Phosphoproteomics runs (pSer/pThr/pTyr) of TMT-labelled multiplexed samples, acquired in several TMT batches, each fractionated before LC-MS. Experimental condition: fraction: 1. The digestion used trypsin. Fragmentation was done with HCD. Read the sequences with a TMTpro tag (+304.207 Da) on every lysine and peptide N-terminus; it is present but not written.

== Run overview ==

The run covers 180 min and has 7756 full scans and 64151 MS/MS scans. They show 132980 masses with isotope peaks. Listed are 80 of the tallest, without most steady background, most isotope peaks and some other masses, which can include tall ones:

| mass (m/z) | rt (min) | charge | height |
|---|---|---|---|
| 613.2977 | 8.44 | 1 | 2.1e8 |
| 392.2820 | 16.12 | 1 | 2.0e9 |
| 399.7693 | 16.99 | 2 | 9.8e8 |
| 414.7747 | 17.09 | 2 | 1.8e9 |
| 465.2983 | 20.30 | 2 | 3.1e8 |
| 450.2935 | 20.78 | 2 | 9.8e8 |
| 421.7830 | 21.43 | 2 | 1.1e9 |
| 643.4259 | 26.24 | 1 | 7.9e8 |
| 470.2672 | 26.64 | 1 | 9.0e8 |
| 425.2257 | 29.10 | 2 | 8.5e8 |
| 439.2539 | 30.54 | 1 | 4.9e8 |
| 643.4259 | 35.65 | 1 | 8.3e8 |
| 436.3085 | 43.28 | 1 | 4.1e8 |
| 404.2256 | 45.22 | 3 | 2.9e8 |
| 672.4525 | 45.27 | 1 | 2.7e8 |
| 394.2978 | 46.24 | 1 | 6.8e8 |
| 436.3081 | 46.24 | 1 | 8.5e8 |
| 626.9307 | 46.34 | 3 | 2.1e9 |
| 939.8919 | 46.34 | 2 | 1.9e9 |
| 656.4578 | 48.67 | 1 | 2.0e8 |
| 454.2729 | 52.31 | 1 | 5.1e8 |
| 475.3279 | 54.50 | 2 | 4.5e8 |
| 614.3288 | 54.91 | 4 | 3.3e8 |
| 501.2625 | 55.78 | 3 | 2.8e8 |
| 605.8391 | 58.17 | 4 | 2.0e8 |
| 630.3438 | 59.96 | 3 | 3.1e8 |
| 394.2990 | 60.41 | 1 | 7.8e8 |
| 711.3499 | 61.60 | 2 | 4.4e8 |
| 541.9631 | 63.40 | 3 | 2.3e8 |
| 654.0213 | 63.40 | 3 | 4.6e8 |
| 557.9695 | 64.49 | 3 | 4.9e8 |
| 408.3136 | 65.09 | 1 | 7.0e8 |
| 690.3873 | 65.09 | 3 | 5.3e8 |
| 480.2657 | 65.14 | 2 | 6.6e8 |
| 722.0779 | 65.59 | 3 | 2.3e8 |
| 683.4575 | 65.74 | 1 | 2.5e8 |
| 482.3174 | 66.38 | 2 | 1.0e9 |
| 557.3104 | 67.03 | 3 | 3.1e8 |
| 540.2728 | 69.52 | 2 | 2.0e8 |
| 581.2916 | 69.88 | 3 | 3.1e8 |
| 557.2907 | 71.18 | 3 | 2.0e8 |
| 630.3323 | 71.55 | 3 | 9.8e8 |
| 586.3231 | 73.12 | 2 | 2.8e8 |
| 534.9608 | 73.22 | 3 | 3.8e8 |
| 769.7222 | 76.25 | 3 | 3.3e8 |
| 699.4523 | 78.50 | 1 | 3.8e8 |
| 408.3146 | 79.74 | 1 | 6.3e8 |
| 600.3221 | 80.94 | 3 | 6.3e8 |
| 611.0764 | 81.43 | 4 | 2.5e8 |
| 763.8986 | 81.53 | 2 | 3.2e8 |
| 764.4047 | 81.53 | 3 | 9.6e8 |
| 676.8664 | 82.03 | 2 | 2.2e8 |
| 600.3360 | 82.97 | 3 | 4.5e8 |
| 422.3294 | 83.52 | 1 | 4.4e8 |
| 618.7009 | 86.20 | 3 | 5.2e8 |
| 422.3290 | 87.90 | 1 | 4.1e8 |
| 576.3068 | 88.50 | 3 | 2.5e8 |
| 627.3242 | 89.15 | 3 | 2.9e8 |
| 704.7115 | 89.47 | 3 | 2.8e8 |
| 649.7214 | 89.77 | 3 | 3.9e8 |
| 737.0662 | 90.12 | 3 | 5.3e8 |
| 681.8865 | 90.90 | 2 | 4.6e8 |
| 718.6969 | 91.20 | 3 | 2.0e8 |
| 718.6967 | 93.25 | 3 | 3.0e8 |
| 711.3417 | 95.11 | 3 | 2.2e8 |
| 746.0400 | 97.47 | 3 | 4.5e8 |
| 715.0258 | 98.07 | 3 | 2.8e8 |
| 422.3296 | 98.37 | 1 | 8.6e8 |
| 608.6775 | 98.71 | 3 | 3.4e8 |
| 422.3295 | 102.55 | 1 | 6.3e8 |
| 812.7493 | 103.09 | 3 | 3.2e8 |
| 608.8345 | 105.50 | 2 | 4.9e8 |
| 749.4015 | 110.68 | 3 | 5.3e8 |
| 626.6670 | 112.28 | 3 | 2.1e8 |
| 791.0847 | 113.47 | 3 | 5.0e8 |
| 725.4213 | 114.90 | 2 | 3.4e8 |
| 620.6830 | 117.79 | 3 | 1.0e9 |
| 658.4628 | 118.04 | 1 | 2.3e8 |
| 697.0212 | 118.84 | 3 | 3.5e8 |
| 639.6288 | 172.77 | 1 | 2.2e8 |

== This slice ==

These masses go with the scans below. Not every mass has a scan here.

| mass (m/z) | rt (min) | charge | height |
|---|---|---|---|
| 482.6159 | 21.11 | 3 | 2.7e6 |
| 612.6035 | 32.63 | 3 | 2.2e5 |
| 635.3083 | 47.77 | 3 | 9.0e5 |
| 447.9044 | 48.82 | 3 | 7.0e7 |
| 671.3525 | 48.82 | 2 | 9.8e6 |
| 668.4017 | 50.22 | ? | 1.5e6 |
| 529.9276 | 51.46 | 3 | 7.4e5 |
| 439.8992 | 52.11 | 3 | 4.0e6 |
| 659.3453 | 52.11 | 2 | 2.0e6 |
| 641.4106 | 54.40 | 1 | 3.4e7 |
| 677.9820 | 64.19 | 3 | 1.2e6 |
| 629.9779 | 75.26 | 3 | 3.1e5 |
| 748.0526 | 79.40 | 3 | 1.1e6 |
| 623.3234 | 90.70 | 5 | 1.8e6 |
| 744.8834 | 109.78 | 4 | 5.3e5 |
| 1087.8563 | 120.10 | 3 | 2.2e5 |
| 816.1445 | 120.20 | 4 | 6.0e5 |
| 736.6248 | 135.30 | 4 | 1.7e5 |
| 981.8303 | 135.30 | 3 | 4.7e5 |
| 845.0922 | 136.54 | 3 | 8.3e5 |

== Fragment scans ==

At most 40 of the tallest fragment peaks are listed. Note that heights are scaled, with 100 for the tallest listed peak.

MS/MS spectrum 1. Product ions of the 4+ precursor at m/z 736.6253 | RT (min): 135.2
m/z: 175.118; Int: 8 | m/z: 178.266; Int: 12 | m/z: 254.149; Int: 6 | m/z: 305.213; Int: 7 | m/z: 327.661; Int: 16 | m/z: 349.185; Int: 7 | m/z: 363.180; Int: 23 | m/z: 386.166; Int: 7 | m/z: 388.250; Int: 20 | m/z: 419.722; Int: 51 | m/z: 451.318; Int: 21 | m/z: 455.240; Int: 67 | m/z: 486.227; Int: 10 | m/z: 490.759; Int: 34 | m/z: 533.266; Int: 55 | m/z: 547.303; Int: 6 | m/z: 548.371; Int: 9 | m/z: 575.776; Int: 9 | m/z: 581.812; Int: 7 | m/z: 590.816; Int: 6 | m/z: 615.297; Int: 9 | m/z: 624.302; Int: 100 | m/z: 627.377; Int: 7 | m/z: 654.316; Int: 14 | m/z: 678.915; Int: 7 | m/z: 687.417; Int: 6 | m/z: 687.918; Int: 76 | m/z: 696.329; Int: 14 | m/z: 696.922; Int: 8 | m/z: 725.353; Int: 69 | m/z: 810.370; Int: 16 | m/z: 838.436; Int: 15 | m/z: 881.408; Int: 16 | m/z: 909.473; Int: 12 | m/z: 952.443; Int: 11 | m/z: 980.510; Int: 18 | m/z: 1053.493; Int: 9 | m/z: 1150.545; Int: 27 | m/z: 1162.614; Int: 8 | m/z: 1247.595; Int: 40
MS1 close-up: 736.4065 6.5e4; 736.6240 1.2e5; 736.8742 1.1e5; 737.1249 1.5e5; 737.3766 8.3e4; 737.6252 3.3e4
Assignment: T[+79.9663]PAALAALSLTGSGTPPTAANYPSSSR
ID confidence: confident, 99%
What each peak is:
y_12(2+) 624.302
b_4 725.353
y_5 533.266
y_12 1247.595
y_11 1150.545
b_7 980.510
y_8 881.408
y_7 810.370
b_5 838.436
b_3 654.316
y_6 696.329
b_6 909.473
y_9 952.443
b_1 486.227
y_10 1053.493
y_12-H2O(2+) 615.297
y_11(2+) 575.776
y_1 175.118
b_9-H2O 1162.614
b_4-H3PO4 627.377
intact tag 305.213
y_3 349.185

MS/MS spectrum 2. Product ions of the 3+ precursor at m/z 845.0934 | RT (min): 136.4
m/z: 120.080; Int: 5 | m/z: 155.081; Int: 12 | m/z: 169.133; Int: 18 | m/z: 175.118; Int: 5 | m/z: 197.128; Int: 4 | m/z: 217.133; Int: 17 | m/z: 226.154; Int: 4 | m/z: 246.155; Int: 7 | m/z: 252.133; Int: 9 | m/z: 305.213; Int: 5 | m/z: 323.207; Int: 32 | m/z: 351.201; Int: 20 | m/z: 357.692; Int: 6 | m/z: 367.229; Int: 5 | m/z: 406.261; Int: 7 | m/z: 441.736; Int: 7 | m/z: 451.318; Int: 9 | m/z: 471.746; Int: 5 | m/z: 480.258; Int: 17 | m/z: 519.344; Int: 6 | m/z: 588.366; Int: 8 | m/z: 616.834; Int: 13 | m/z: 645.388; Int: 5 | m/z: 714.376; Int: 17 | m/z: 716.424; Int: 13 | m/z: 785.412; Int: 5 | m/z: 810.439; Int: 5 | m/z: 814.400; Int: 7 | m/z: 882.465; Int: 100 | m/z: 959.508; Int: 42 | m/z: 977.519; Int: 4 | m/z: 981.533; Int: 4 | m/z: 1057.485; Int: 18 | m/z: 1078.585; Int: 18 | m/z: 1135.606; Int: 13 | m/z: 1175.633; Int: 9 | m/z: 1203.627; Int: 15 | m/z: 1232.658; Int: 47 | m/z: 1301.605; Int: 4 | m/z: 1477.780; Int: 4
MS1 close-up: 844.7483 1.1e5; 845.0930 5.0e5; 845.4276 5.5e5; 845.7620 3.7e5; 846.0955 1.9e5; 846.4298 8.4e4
Assignment: TLS[+79.9663]GAQDPFPGPVPAPLEEAR
ID confidence: confident, 98%
What each peak is:
y_8 882.465
y_12 1232.658
b_7-H3PO4 959.508
PGPV internal 351.201
b_7 1057.485
y_10 1078.585
PV-CO internal 169.133
y_6 714.376
b_9-H3PO4 1203.627
y_12(2+) 616.834
y_11 1135.606
b_5-H3PO4 716.424
PG internal 155.081
PGP internal 252.133
b_3-H3PO4 588.366
b_1 406.261
y_8(2+) 441.736
b_5 814.400
y_2 246.155
y_6(2+) 357.692
b_2 519.344
b_4-H3PO4 645.388
immonium F 120.080
y_7 785.412
intact tag 305.213
y_1 175.118
y_9 981.533
b_9 1301.605
PV internal 197.128

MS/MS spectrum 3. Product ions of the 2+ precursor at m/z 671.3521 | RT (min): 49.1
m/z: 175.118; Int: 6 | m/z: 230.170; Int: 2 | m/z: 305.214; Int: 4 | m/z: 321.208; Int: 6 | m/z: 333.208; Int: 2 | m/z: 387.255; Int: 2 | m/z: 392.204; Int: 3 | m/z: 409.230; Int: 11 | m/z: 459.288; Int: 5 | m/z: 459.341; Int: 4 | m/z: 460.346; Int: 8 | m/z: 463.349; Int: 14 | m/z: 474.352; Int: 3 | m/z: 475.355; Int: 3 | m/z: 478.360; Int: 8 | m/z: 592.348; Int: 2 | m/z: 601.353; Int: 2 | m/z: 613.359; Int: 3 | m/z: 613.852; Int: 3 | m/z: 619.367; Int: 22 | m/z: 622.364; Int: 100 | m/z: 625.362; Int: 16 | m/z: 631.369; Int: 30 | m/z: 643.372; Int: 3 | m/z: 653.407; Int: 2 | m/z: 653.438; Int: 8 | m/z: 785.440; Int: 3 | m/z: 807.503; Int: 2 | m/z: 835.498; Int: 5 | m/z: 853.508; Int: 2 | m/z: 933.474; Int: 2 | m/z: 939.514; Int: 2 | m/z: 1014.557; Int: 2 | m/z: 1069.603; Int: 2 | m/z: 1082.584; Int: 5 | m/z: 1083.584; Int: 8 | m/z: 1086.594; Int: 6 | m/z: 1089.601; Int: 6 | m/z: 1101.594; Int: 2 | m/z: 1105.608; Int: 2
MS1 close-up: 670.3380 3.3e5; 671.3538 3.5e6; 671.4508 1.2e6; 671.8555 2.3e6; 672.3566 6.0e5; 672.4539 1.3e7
Assignment: PGPS[+79.9663]PLPHR
ID confidence: confident, 99%
What each peak is:
precursor-H3PO4(2+) 622.364
y_5 619.367
b_4-H3PO4 625.362
y_3 409.230
y_1 175.118
b_2 459.288
b_6-H3PO4 835.498
intact tag 305.214
y_3-NH3 392.204
y_7-H3PO4 785.440
b_6 933.474
b_8-H3PO4 1069.603

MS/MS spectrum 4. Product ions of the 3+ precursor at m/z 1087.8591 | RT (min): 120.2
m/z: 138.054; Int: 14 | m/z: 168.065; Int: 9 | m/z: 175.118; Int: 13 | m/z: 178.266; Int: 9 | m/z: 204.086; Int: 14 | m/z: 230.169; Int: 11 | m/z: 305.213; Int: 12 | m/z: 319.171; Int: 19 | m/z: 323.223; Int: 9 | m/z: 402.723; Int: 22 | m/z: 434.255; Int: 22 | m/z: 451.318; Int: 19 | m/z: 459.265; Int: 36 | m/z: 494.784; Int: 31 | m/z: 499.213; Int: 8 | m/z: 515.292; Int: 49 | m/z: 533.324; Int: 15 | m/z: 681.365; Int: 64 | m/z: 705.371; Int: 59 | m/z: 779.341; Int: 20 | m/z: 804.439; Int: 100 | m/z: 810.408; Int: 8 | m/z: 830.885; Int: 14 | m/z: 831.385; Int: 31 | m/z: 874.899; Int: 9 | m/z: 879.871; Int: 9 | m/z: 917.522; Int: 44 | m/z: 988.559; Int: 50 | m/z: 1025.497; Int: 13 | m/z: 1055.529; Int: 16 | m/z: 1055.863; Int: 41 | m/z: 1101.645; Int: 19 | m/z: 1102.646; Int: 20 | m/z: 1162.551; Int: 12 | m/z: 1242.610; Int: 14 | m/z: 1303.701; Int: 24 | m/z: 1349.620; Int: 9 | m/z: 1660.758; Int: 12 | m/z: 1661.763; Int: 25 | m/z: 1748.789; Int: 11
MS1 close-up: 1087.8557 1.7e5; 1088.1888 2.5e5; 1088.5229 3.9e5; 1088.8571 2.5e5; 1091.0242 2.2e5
Assignment: EVGDVIALSDISPSGAADHSQEPS[+79.9663]PVGSR
ID confidence: confident, 99%
What each peak is:
b_5 804.439
y_7-H3PO4 681.365
b_4 705.371
b_7 988.559
y_5 515.292
b_6 917.522
b_10 1303.701
b_1 434.255
y_7 779.341
b_8 M+1 1102.646
y_3 319.171
b_8 1101.645
b_2 533.324
y_17-H3PO4(2+) 830.885
y_1 175.118
y_10-H3PO4 1025.497
intact tag 305.213
y_17-H3PO4 1660.758
y_11-H3PO4 1162.551
y_17(2+) 879.871
PSGAAD internal 499.213
y_8-H3PO4 810.408

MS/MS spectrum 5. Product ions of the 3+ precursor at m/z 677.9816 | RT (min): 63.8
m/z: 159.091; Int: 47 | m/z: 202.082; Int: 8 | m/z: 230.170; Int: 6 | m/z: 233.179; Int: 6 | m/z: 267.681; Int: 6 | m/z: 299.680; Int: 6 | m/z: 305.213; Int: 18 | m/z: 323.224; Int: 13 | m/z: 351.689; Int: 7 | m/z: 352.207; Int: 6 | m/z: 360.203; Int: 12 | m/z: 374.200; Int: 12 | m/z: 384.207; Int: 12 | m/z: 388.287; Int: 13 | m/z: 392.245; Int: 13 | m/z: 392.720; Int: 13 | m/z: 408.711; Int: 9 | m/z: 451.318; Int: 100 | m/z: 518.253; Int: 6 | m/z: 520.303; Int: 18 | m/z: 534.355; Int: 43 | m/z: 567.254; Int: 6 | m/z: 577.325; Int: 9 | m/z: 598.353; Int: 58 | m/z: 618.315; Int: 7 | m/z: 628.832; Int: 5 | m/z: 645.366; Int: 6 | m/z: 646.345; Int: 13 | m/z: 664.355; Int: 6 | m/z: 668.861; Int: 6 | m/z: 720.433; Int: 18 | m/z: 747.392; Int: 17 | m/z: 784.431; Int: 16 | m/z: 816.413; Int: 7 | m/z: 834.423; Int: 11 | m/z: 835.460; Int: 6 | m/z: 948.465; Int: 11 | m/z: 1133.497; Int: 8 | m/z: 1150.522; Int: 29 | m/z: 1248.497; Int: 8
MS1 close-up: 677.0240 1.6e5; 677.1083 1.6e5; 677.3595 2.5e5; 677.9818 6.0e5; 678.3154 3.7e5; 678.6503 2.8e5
Assignment: SQGST[+79.9663]SNSDWM[+15.9949]K
ID confidence: likely, 65%
Competing matches: SQGS[+79.9663]TSNSDWM[+15.9949]K (unlikely, 15%); SQGSTS[+79.9663]NSDWM[+15.9949]K (unlikely, 15%)
What each peak is, assuming the first:
y_1 451.318
y_2 598.353
immonium W 159.091
y_2-CH4SO 534.355
b_9-H3PO4 1150.522
y_3-CH4SO 720.433
b_2 520.303
intact tag 305.213
b_5-H3PO4 747.392
y_3 784.431
b_1 392.245
y_3(2+) 392.720
b_4-H2O 646.345
y_3-NH3(2+) 384.207
b_7-H3PO4 948.465
b_6-H3PO4 834.423
b_3 577.325
b_9 1248.497
SN internal 202.082
y_2(2+) 299.680
y_4-CH4SO 835.460
b_4 664.355
y_2-CH4SO(2+) 267.681

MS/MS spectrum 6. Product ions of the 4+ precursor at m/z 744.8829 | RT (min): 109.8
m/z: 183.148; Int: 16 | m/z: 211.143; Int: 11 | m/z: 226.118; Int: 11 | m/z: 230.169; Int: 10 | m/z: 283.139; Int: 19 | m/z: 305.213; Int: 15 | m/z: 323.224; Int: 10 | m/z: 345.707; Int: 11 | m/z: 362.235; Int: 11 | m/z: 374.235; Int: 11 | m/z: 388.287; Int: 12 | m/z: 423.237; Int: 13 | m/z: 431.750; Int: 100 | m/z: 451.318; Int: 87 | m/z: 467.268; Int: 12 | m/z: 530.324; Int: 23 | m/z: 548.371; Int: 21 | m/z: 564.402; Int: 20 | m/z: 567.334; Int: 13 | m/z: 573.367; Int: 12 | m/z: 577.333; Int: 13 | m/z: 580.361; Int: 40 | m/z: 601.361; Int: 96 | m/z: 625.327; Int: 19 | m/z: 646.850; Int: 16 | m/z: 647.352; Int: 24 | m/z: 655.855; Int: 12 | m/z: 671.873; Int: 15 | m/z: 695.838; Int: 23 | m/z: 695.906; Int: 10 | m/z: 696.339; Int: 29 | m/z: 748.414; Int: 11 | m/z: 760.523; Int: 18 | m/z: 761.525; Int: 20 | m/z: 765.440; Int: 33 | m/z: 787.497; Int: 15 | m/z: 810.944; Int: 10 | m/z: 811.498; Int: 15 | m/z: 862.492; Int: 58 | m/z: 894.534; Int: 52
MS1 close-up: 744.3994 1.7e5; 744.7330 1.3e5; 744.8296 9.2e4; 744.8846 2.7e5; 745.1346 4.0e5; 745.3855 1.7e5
Assignment: GPAAPLT[+79.9663]PGPQS[+79.9663]PPTPLAPGQEK
ID confidence: possible, 50%
Competing matches: GPAAPLT[+79.9663]PGPQSPPT[+79.9663]PLAPGQEK (unlikely, 25%); GPAAPLTPGPQS[+79.9663]PPT[+79.9663]PLAPGQEK (unlikely, 10%); other (unlikely, 15%)
What each peak is, assuming the first:
y_5(2+) 431.750
b_4 601.361
y_1 451.318
y_5 862.492
b_7-H3PO4 894.534
y_2 580.361
y_4 765.440
b_3 530.324
GPQ internal 283.139
PL-CO internal 183.148
b_6 811.498
intact tag 305.213
PPTPLA internal 577.333
y_5-NH3(2+) 423.237
a_4 573.367
y_6(2+) 467.268
PL internal 211.143
PQ internal 226.118
y_4-NH3 748.414
b_1 362.235
y_3-H2O(2+) 345.707

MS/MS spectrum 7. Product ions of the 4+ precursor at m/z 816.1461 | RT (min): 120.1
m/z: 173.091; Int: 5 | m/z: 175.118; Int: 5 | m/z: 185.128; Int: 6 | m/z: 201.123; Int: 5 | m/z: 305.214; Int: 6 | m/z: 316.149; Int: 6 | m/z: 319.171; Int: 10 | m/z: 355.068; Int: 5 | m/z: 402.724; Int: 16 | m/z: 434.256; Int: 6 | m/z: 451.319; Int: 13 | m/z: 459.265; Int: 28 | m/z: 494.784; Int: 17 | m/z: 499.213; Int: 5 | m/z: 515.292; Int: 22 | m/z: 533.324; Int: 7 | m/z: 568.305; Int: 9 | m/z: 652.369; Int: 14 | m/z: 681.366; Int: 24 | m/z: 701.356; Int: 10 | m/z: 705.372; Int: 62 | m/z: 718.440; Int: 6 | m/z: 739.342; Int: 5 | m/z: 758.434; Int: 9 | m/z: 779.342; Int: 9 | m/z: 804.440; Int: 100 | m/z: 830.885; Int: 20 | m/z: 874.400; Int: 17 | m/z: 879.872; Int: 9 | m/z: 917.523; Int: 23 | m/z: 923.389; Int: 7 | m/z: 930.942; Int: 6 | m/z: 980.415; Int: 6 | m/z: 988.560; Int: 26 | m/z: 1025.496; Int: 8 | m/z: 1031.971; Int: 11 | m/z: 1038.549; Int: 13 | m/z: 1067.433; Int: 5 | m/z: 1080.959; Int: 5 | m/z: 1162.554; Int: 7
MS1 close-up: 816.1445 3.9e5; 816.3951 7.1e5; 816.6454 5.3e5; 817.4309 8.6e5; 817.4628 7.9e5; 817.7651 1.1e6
Same neutral mass as scan 4, at another charge and at about the same time. The peaks in common include that scan's b_5, b_6, b_7, y_1, y_3, y_5, y_7 and y_17(2+).
Assignment: EVGDVIALSDISPSGAADHSQEPS[+79.9663]PVGSR
ID confidence: probable, 95%
What each peak is:
b_5 804.440
b_4 705.372
b_7 988.560
y_7-H3PO4 681.366
b_6 917.523
y_5 515.292
y_17-H3PO4(2+) 830.885
y_18-H3PO4(2+) 874.400
y_21-H3PO4(2+) 1031.971
y_3 319.171
y_17(2+) 879.872
y_7 779.342
y_10-H3PO4 1025.496
y_18(2+) 923.389
y_11-H3PO4 1162.554
b_2 533.324
IA internal 185.128
b_1 434.256
y_19-H3PO4(2+) 930.942
LSD internal 316.149
intact tag 305.214
y_1 175.118
LS internal 201.123
y_21(2+) 1080.959
PSGAAD internal 499.213

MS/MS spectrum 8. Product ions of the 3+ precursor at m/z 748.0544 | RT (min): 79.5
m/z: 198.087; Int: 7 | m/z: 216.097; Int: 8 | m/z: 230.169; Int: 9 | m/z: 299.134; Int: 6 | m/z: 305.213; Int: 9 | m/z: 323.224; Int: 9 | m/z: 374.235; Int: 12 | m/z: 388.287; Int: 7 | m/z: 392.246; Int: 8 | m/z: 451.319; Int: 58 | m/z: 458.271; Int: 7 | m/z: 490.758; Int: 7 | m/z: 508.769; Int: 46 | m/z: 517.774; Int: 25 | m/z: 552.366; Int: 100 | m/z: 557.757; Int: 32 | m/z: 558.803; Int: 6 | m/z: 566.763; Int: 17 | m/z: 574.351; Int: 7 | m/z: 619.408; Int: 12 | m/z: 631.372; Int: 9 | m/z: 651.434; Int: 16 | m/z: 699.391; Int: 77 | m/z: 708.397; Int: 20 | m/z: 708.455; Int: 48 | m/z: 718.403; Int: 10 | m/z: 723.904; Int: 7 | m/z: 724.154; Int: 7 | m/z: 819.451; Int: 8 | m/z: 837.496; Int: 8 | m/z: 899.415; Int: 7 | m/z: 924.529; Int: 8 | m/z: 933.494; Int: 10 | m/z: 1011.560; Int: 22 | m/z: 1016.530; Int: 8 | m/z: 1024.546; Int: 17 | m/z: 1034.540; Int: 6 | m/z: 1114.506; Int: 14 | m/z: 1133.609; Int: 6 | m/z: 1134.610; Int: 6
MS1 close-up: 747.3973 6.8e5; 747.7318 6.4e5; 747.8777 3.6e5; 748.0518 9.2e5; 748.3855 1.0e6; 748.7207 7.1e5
Assignment: SLS[+79.9663]GSTNTVSSEGVTK
ID confidence: likely, 80%
Competing matches: SLSGS[+79.9663]TNTVSSEGVTK (unlikely, 10%); S[+79.9663]LSGSTNTVSSEGVTK (unlikely, 5%)
What each peak is, assuming the first:
y_2 552.366
y_1 451.319
y_4 708.455
y_7 1011.560
y_3 651.434
b_8-H2O 1114.506
b_7-H3PO4 933.494
b_5-H3PO4 718.403
intact tag 305.213
b_4-H3PO4 631.372
y_5 837.496
b_1 392.246
y_6 924.529
b_6-H3PO4 819.451
TN internal 216.097
b_3-H3PO4 574.351
b_6-H2O 899.415
TN-H2O internal 198.087
b_9-H3PO4 M+1 1134.610
b_9-H3PO4 1133.609
b_8-H3PO4 1034.540

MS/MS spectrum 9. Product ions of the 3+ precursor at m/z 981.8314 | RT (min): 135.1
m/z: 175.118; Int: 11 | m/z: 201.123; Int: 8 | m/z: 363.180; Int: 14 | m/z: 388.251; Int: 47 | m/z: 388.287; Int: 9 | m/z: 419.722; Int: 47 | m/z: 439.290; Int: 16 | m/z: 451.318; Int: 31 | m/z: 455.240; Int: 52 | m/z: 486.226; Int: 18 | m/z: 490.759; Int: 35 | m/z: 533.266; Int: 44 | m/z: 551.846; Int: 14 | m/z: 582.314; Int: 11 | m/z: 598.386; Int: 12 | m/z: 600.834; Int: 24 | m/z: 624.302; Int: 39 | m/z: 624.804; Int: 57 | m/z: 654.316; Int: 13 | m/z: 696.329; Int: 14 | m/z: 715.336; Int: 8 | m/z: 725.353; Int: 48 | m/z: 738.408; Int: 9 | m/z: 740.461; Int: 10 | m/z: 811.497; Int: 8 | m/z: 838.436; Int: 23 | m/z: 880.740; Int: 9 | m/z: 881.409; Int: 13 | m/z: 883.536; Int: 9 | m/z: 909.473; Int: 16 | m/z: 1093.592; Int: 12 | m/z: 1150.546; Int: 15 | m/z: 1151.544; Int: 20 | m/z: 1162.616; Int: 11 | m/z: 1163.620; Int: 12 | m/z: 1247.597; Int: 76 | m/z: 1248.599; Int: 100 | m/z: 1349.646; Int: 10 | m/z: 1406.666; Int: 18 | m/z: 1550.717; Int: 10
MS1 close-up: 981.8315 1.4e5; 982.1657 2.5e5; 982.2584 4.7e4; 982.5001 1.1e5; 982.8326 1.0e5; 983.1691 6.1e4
Same neutral mass as scan 1, in a different charge state and at about the same time. Shared peaks include that scan's b_6, y_1, y_5, y_6, y_8, y_11, y_12 and y_12(2+).
Assignment: T[+79.9663]PAALAALSLTGSGTPPTAANYPSSSR
ID confidence: probable, 90%
What each peak is:
y_12 M+1 1248.599
y_12 1247.597
y_12(2+) M+1 624.804
b_4 725.353
y_5 533.266
y_12(2+) 624.302
b_5 838.436
y_11 M+1 1151.544
b_1 486.226
b_6 909.473
y_11 1150.546
y_6 696.329
y_8 881.409
b_3 654.316
b_9-H2O M+1 1163.620
b_8 1093.592
b_9-H2O 1162.616
y_1 175.118
b_5-H3PO4 740.461
b_6-H3PO4 811.497

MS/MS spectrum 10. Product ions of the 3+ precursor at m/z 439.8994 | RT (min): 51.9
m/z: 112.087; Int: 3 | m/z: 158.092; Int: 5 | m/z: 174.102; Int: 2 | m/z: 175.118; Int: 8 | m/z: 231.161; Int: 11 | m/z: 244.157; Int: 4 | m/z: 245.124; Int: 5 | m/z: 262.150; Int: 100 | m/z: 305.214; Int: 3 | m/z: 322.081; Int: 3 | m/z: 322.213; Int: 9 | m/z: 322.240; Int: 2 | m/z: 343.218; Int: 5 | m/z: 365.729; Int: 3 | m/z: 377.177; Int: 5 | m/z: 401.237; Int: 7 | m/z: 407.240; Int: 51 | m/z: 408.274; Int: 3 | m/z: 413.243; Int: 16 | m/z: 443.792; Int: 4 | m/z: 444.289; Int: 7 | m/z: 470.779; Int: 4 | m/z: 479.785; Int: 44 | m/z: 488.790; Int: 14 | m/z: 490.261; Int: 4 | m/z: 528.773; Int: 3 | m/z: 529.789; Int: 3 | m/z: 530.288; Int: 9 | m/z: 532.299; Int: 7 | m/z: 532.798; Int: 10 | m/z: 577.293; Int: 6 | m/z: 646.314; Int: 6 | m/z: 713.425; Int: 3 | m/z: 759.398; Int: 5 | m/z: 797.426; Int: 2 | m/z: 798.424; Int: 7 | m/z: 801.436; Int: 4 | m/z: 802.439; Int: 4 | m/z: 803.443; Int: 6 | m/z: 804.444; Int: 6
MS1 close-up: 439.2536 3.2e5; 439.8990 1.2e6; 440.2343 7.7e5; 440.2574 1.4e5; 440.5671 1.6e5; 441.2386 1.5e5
Assignment: RIS[+79.9663]SLDSR
ID confidence: confident, 98%
What each peak is:
y_2 262.150
precursor-H3PO4(3+) 407.240
b_6-H3PO4(2+) 479.785
b_1(2+) 231.161
b_3-H3PO4(2+) 322.213
y_1 175.118
y_5 577.293
y_6-H3PO4 646.314
y_3 377.177
y_2-NH3 245.124
y_7-H3PO4 759.398
y_1-NH3 158.092
y_4 490.261
b_4-H3PO4(2+) 365.729
immonium R-NH3 112.087
b_6(2+) 528.773
intact tag 305.214

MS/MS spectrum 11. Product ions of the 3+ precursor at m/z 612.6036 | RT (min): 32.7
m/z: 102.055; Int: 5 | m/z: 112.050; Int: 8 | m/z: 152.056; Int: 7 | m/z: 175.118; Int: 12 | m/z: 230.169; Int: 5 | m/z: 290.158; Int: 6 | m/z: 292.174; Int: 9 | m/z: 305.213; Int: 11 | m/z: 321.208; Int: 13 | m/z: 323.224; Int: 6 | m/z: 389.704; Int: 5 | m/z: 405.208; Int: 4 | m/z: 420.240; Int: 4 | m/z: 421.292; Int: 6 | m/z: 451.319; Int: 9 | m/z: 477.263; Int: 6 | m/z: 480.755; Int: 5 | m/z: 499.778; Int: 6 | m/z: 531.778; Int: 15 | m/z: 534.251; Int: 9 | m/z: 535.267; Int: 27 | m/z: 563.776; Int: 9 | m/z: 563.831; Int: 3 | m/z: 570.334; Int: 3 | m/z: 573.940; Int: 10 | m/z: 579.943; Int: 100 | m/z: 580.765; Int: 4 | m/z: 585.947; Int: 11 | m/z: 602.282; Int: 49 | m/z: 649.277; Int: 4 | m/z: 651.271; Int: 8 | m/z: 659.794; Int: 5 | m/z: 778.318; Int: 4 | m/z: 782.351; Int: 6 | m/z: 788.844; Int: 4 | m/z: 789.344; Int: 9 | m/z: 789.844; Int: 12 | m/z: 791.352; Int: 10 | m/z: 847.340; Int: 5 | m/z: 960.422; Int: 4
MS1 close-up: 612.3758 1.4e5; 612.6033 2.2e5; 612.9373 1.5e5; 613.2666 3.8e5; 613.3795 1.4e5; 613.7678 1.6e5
Assignment: DDSRIS[+79.9663]EDETER
ID confidence: confident, 99%
What each peak is:
precursor-H3PO4(3+) 579.943
y_10-H3PO4(2+) 602.282
b_2 535.267
y_1 175.118
intact tag 305.213
y_4 534.251
y_10(2+) 651.271
b_11-H3PO4(2+) 782.351
immonium E 102.055
y_7-H3PO4 847.340
y_11-H3PO4(2+) 659.794
b_4(2+) 389.704
b_6-H3PO4(2+) 480.755
y_8-H3PO4 960.422
y_6 778.318
y_3 405.208
b_1 420.240
y_5 649.277

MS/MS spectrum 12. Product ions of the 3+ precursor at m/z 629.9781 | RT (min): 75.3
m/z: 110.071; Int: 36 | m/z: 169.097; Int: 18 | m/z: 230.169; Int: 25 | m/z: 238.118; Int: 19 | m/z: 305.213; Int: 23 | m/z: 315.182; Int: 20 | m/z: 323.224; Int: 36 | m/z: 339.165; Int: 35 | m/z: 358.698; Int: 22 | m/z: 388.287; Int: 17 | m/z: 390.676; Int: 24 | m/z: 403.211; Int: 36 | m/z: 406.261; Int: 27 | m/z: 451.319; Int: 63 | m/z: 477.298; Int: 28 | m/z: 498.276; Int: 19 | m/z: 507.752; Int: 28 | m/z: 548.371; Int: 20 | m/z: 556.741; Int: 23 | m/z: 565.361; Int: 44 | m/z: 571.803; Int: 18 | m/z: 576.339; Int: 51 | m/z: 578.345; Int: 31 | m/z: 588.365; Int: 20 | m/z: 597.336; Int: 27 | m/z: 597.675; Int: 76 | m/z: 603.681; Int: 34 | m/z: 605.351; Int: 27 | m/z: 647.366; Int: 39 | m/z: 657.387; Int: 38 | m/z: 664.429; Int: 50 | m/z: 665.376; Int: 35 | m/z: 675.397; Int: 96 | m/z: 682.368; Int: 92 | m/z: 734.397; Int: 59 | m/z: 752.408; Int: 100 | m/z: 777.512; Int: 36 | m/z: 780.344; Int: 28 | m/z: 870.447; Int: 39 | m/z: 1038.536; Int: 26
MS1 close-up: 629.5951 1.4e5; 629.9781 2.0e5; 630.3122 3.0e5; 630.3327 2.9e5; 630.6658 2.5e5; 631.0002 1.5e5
Assignment: TATSSPASTPLS[+79.9663]PMR
ID confidence: confident, 98%
What each peak is:
b_5 752.408
y_6-H3PO4 682.368
b_5-H2O 734.397
y_8-H3PO4 870.447
b_4-H2O 647.366
y_3 403.211
b_4 665.376
b_3 578.345
y_6 780.344
b_2 477.298
b_1 406.261
y_10-H3PO4 1038.536
y_6(2+) 390.676
intact tag 305.213

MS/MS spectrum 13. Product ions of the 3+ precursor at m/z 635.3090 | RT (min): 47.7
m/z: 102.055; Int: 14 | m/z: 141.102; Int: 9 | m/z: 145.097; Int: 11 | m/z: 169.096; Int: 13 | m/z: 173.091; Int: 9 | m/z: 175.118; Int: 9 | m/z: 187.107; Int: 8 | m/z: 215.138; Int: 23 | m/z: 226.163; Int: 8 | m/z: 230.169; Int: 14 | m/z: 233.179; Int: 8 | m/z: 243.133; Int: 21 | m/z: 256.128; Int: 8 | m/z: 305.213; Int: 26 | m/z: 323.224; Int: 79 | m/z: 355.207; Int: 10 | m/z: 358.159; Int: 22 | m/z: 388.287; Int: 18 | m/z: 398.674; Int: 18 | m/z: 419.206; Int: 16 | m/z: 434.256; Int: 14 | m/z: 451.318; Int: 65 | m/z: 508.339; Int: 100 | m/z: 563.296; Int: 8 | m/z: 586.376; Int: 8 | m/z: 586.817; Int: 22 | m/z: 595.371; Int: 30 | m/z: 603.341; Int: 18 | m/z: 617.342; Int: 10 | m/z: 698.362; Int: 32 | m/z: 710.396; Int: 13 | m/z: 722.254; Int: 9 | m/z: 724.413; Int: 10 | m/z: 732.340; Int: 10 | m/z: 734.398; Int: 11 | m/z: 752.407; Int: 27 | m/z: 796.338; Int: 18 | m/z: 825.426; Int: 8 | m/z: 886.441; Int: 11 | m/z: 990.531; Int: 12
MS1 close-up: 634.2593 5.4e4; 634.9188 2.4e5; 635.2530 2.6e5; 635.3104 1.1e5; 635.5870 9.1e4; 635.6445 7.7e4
Against scan 12, this peptide measures about 15.99 Da heavier. The peaks in common include scan 12's b_5. Shifted by that mass, divided by the ion's charge: scan 12's y_3 to 419.206, y_6 to 796.338, y_6(2+) to 398.674.
Assignment: TATSSPASTPLS[+79.9663]PM[+15.9949]R
ID confidence: likely, 80%
Competing matches: other (unlikely, 20%)
What each peak is:
y_6-H3PO4 698.362
b_5 752.407
intact tag 305.213
y_6(2+) 398.674
y_6 796.338
y_3 419.206
b_5-H2O 734.398
y_8-H3PO4 886.441
a_5 724.413
y_3-CH4SO 355.207
y_6-CH4SO 732.340
y_1 175.118

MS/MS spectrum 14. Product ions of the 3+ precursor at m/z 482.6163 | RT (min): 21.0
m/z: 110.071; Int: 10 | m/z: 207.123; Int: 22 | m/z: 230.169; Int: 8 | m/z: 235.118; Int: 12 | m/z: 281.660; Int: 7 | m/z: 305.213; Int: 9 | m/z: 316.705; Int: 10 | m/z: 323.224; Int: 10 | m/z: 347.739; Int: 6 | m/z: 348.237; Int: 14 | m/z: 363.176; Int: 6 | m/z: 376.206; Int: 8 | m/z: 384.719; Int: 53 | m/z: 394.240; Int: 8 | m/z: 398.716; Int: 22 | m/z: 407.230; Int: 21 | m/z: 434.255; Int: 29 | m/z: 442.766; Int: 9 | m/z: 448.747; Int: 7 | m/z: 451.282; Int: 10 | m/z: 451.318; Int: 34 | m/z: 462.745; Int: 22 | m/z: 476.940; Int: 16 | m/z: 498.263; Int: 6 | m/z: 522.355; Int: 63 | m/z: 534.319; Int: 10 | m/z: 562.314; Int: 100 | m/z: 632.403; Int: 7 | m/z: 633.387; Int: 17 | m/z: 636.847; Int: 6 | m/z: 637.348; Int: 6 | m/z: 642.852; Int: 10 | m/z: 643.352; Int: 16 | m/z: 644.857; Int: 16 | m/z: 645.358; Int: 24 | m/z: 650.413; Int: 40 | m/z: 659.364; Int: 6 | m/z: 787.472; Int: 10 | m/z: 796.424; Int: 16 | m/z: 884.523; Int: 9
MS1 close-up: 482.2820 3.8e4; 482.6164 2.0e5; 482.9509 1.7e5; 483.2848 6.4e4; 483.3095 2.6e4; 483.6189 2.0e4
Assignment: EQPHQAK
ID confidence: confident, 99%
What each peak is:
b_2 562.314
y_2 522.355
y_3 650.413
y_1 451.318
b_1 434.255
b_5(2+) 462.745
b_4(2+) 398.716
PH-CO internal 207.123
y_3-NH3 633.387
b_4 796.424
precursor-NH3(3+) 476.940
PH internal 235.118
immonium H 110.071
a_2 534.319
y_4 787.472
y_5(2+) 442.766
intact tag 305.213
y_5 884.523
y_4(2+) 394.240
y_3-H2O 632.403
QPH internal 363.176
b_6(2+) 498.263
b_3 659.364

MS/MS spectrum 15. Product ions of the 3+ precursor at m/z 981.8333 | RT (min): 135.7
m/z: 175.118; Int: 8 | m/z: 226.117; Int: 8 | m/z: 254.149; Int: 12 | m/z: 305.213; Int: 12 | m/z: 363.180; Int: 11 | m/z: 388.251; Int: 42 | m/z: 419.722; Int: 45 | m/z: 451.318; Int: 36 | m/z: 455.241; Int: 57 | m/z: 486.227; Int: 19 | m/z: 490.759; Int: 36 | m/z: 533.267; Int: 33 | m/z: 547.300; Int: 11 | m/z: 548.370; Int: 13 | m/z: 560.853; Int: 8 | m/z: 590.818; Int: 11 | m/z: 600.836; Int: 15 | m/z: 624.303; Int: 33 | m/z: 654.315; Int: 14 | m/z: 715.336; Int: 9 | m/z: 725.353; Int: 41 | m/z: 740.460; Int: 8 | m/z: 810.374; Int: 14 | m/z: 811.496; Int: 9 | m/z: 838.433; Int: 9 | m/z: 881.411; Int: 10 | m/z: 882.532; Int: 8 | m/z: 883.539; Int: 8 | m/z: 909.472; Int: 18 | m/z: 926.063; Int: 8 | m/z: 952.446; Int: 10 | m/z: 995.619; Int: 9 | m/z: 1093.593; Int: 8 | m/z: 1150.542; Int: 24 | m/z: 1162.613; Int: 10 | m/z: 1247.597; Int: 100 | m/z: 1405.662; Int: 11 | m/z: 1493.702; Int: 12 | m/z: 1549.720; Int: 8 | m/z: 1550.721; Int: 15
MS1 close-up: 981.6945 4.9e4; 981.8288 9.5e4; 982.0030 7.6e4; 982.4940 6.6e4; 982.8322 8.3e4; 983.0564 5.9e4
Same precursor as scan 9. The peaks in common include that scan's b_6, b_8, y_1, y_5, y_8, y_11, y_12 and y_12(2+).
Assignment: T[+79.9663]PAALAALSLTGSGTPPTAANYPSSSR
ID confidence: confident, 99%
What each peak is:
y_12 1247.597
b_4 725.353
y_5 533.267
y_12(2+) 624.303
y_11 1150.542
b_1 486.227
b_6 909.472
y_16 M+1 1550.721
b_3 654.315
y_7 810.374
intact tag 305.213
y_14 1405.662
b_9-H2O 1162.613
y_8 881.411
y_9 952.446
b_6-H3PO4 811.496
b_8-H3PO4 995.619
b_5 838.433
b_5-H3PO4 740.460
y_16 1549.720
y_1 175.118
b_8 1093.593
b_7-H3PO4 M+1 883.539
b_7-H3PO4 882.532

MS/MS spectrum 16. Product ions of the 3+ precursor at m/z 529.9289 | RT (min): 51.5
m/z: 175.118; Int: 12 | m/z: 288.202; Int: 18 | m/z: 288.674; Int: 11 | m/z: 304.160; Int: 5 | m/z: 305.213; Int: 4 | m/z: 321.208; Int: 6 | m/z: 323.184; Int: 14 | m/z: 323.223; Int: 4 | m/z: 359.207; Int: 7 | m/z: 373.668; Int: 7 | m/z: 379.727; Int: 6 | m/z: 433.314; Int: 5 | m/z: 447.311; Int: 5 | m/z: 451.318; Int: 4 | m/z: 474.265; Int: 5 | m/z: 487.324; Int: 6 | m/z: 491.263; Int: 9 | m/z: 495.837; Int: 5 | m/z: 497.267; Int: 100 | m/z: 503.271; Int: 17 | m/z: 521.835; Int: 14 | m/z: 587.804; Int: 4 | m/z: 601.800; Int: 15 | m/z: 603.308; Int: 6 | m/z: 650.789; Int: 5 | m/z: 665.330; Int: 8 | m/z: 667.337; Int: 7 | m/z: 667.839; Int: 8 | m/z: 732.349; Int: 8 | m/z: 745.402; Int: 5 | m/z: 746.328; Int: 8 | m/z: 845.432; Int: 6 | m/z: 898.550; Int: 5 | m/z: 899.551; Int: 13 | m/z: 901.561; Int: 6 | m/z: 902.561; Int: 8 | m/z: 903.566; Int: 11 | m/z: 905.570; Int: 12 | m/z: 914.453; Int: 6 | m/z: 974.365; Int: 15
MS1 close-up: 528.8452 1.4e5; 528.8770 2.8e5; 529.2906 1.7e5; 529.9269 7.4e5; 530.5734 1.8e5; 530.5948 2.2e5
Assignment: RDS[+79.9663]LEEGELR
ID confidence: confident, 99%
What each peak is:
precursor-H3PO4(3+) 497.267
y_2 288.202
b_8-H3PO4(2+) 601.800
b_3-H3PO4(2+) 323.184
y_1 175.118
b_2(2+) 288.674
y_6 732.349
y_5 603.308
y_8-H3PO4 914.453
b_4-H3PO4(2+) 379.727
y_7 845.432
y_4 474.265
b_8(2+) 650.789
intact tag 305.213

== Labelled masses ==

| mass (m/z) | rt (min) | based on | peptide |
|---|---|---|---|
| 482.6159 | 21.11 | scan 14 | EQPHQAK |
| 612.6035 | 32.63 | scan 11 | DDSRIS[+79.9663]EDETER |
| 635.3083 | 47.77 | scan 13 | TATSSPASTPLS[+79.9663]PM[+15.9949]R (uncertain) |
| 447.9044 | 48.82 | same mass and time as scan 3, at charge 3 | PGPS[+79.9663]PLPHR |
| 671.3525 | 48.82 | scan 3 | PGPS[+79.9663]PLPHR |
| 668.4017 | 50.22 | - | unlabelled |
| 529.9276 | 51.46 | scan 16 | RDS[+79.9663]LEEGELR |
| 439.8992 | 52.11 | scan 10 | RIS[+79.9663]SLDSR |
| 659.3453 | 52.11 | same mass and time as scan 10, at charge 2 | RIS[+79.9663]SLDSR |
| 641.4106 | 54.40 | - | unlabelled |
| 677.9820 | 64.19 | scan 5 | SQGST[+79.9663]SNSDWM[+15.9949]K (site uncertain) |
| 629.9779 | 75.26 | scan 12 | TATSSPASTPLS[+79.9663]PMR |
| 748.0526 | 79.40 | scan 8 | SLS[+79.9663]GSTNTVSSEGVTK (site uncertain) |
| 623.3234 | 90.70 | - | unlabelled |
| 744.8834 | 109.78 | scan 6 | GPAAPLT[+79.9663]PGPQS[+79.9663]PPTPLAPGQEK (site uncertain) |
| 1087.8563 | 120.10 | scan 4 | EVGDVIALSDISPSGAADHSQEPS[+79.9663]PVGSR |
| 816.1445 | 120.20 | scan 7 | EVGDVIALSDISPSGAADHSQEPS[+79.9663]PVGSR |
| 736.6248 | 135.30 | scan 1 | T[+79.9663]PAALAALSLTGSGTPPTAANYPSSSR |
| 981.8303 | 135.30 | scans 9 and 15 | T[+79.9663]PAALAALSLTGSGTPPTAANYPSSSR |
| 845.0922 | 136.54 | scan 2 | TLS[+79.9663]GAQDPFPGPVPAPLEEAR |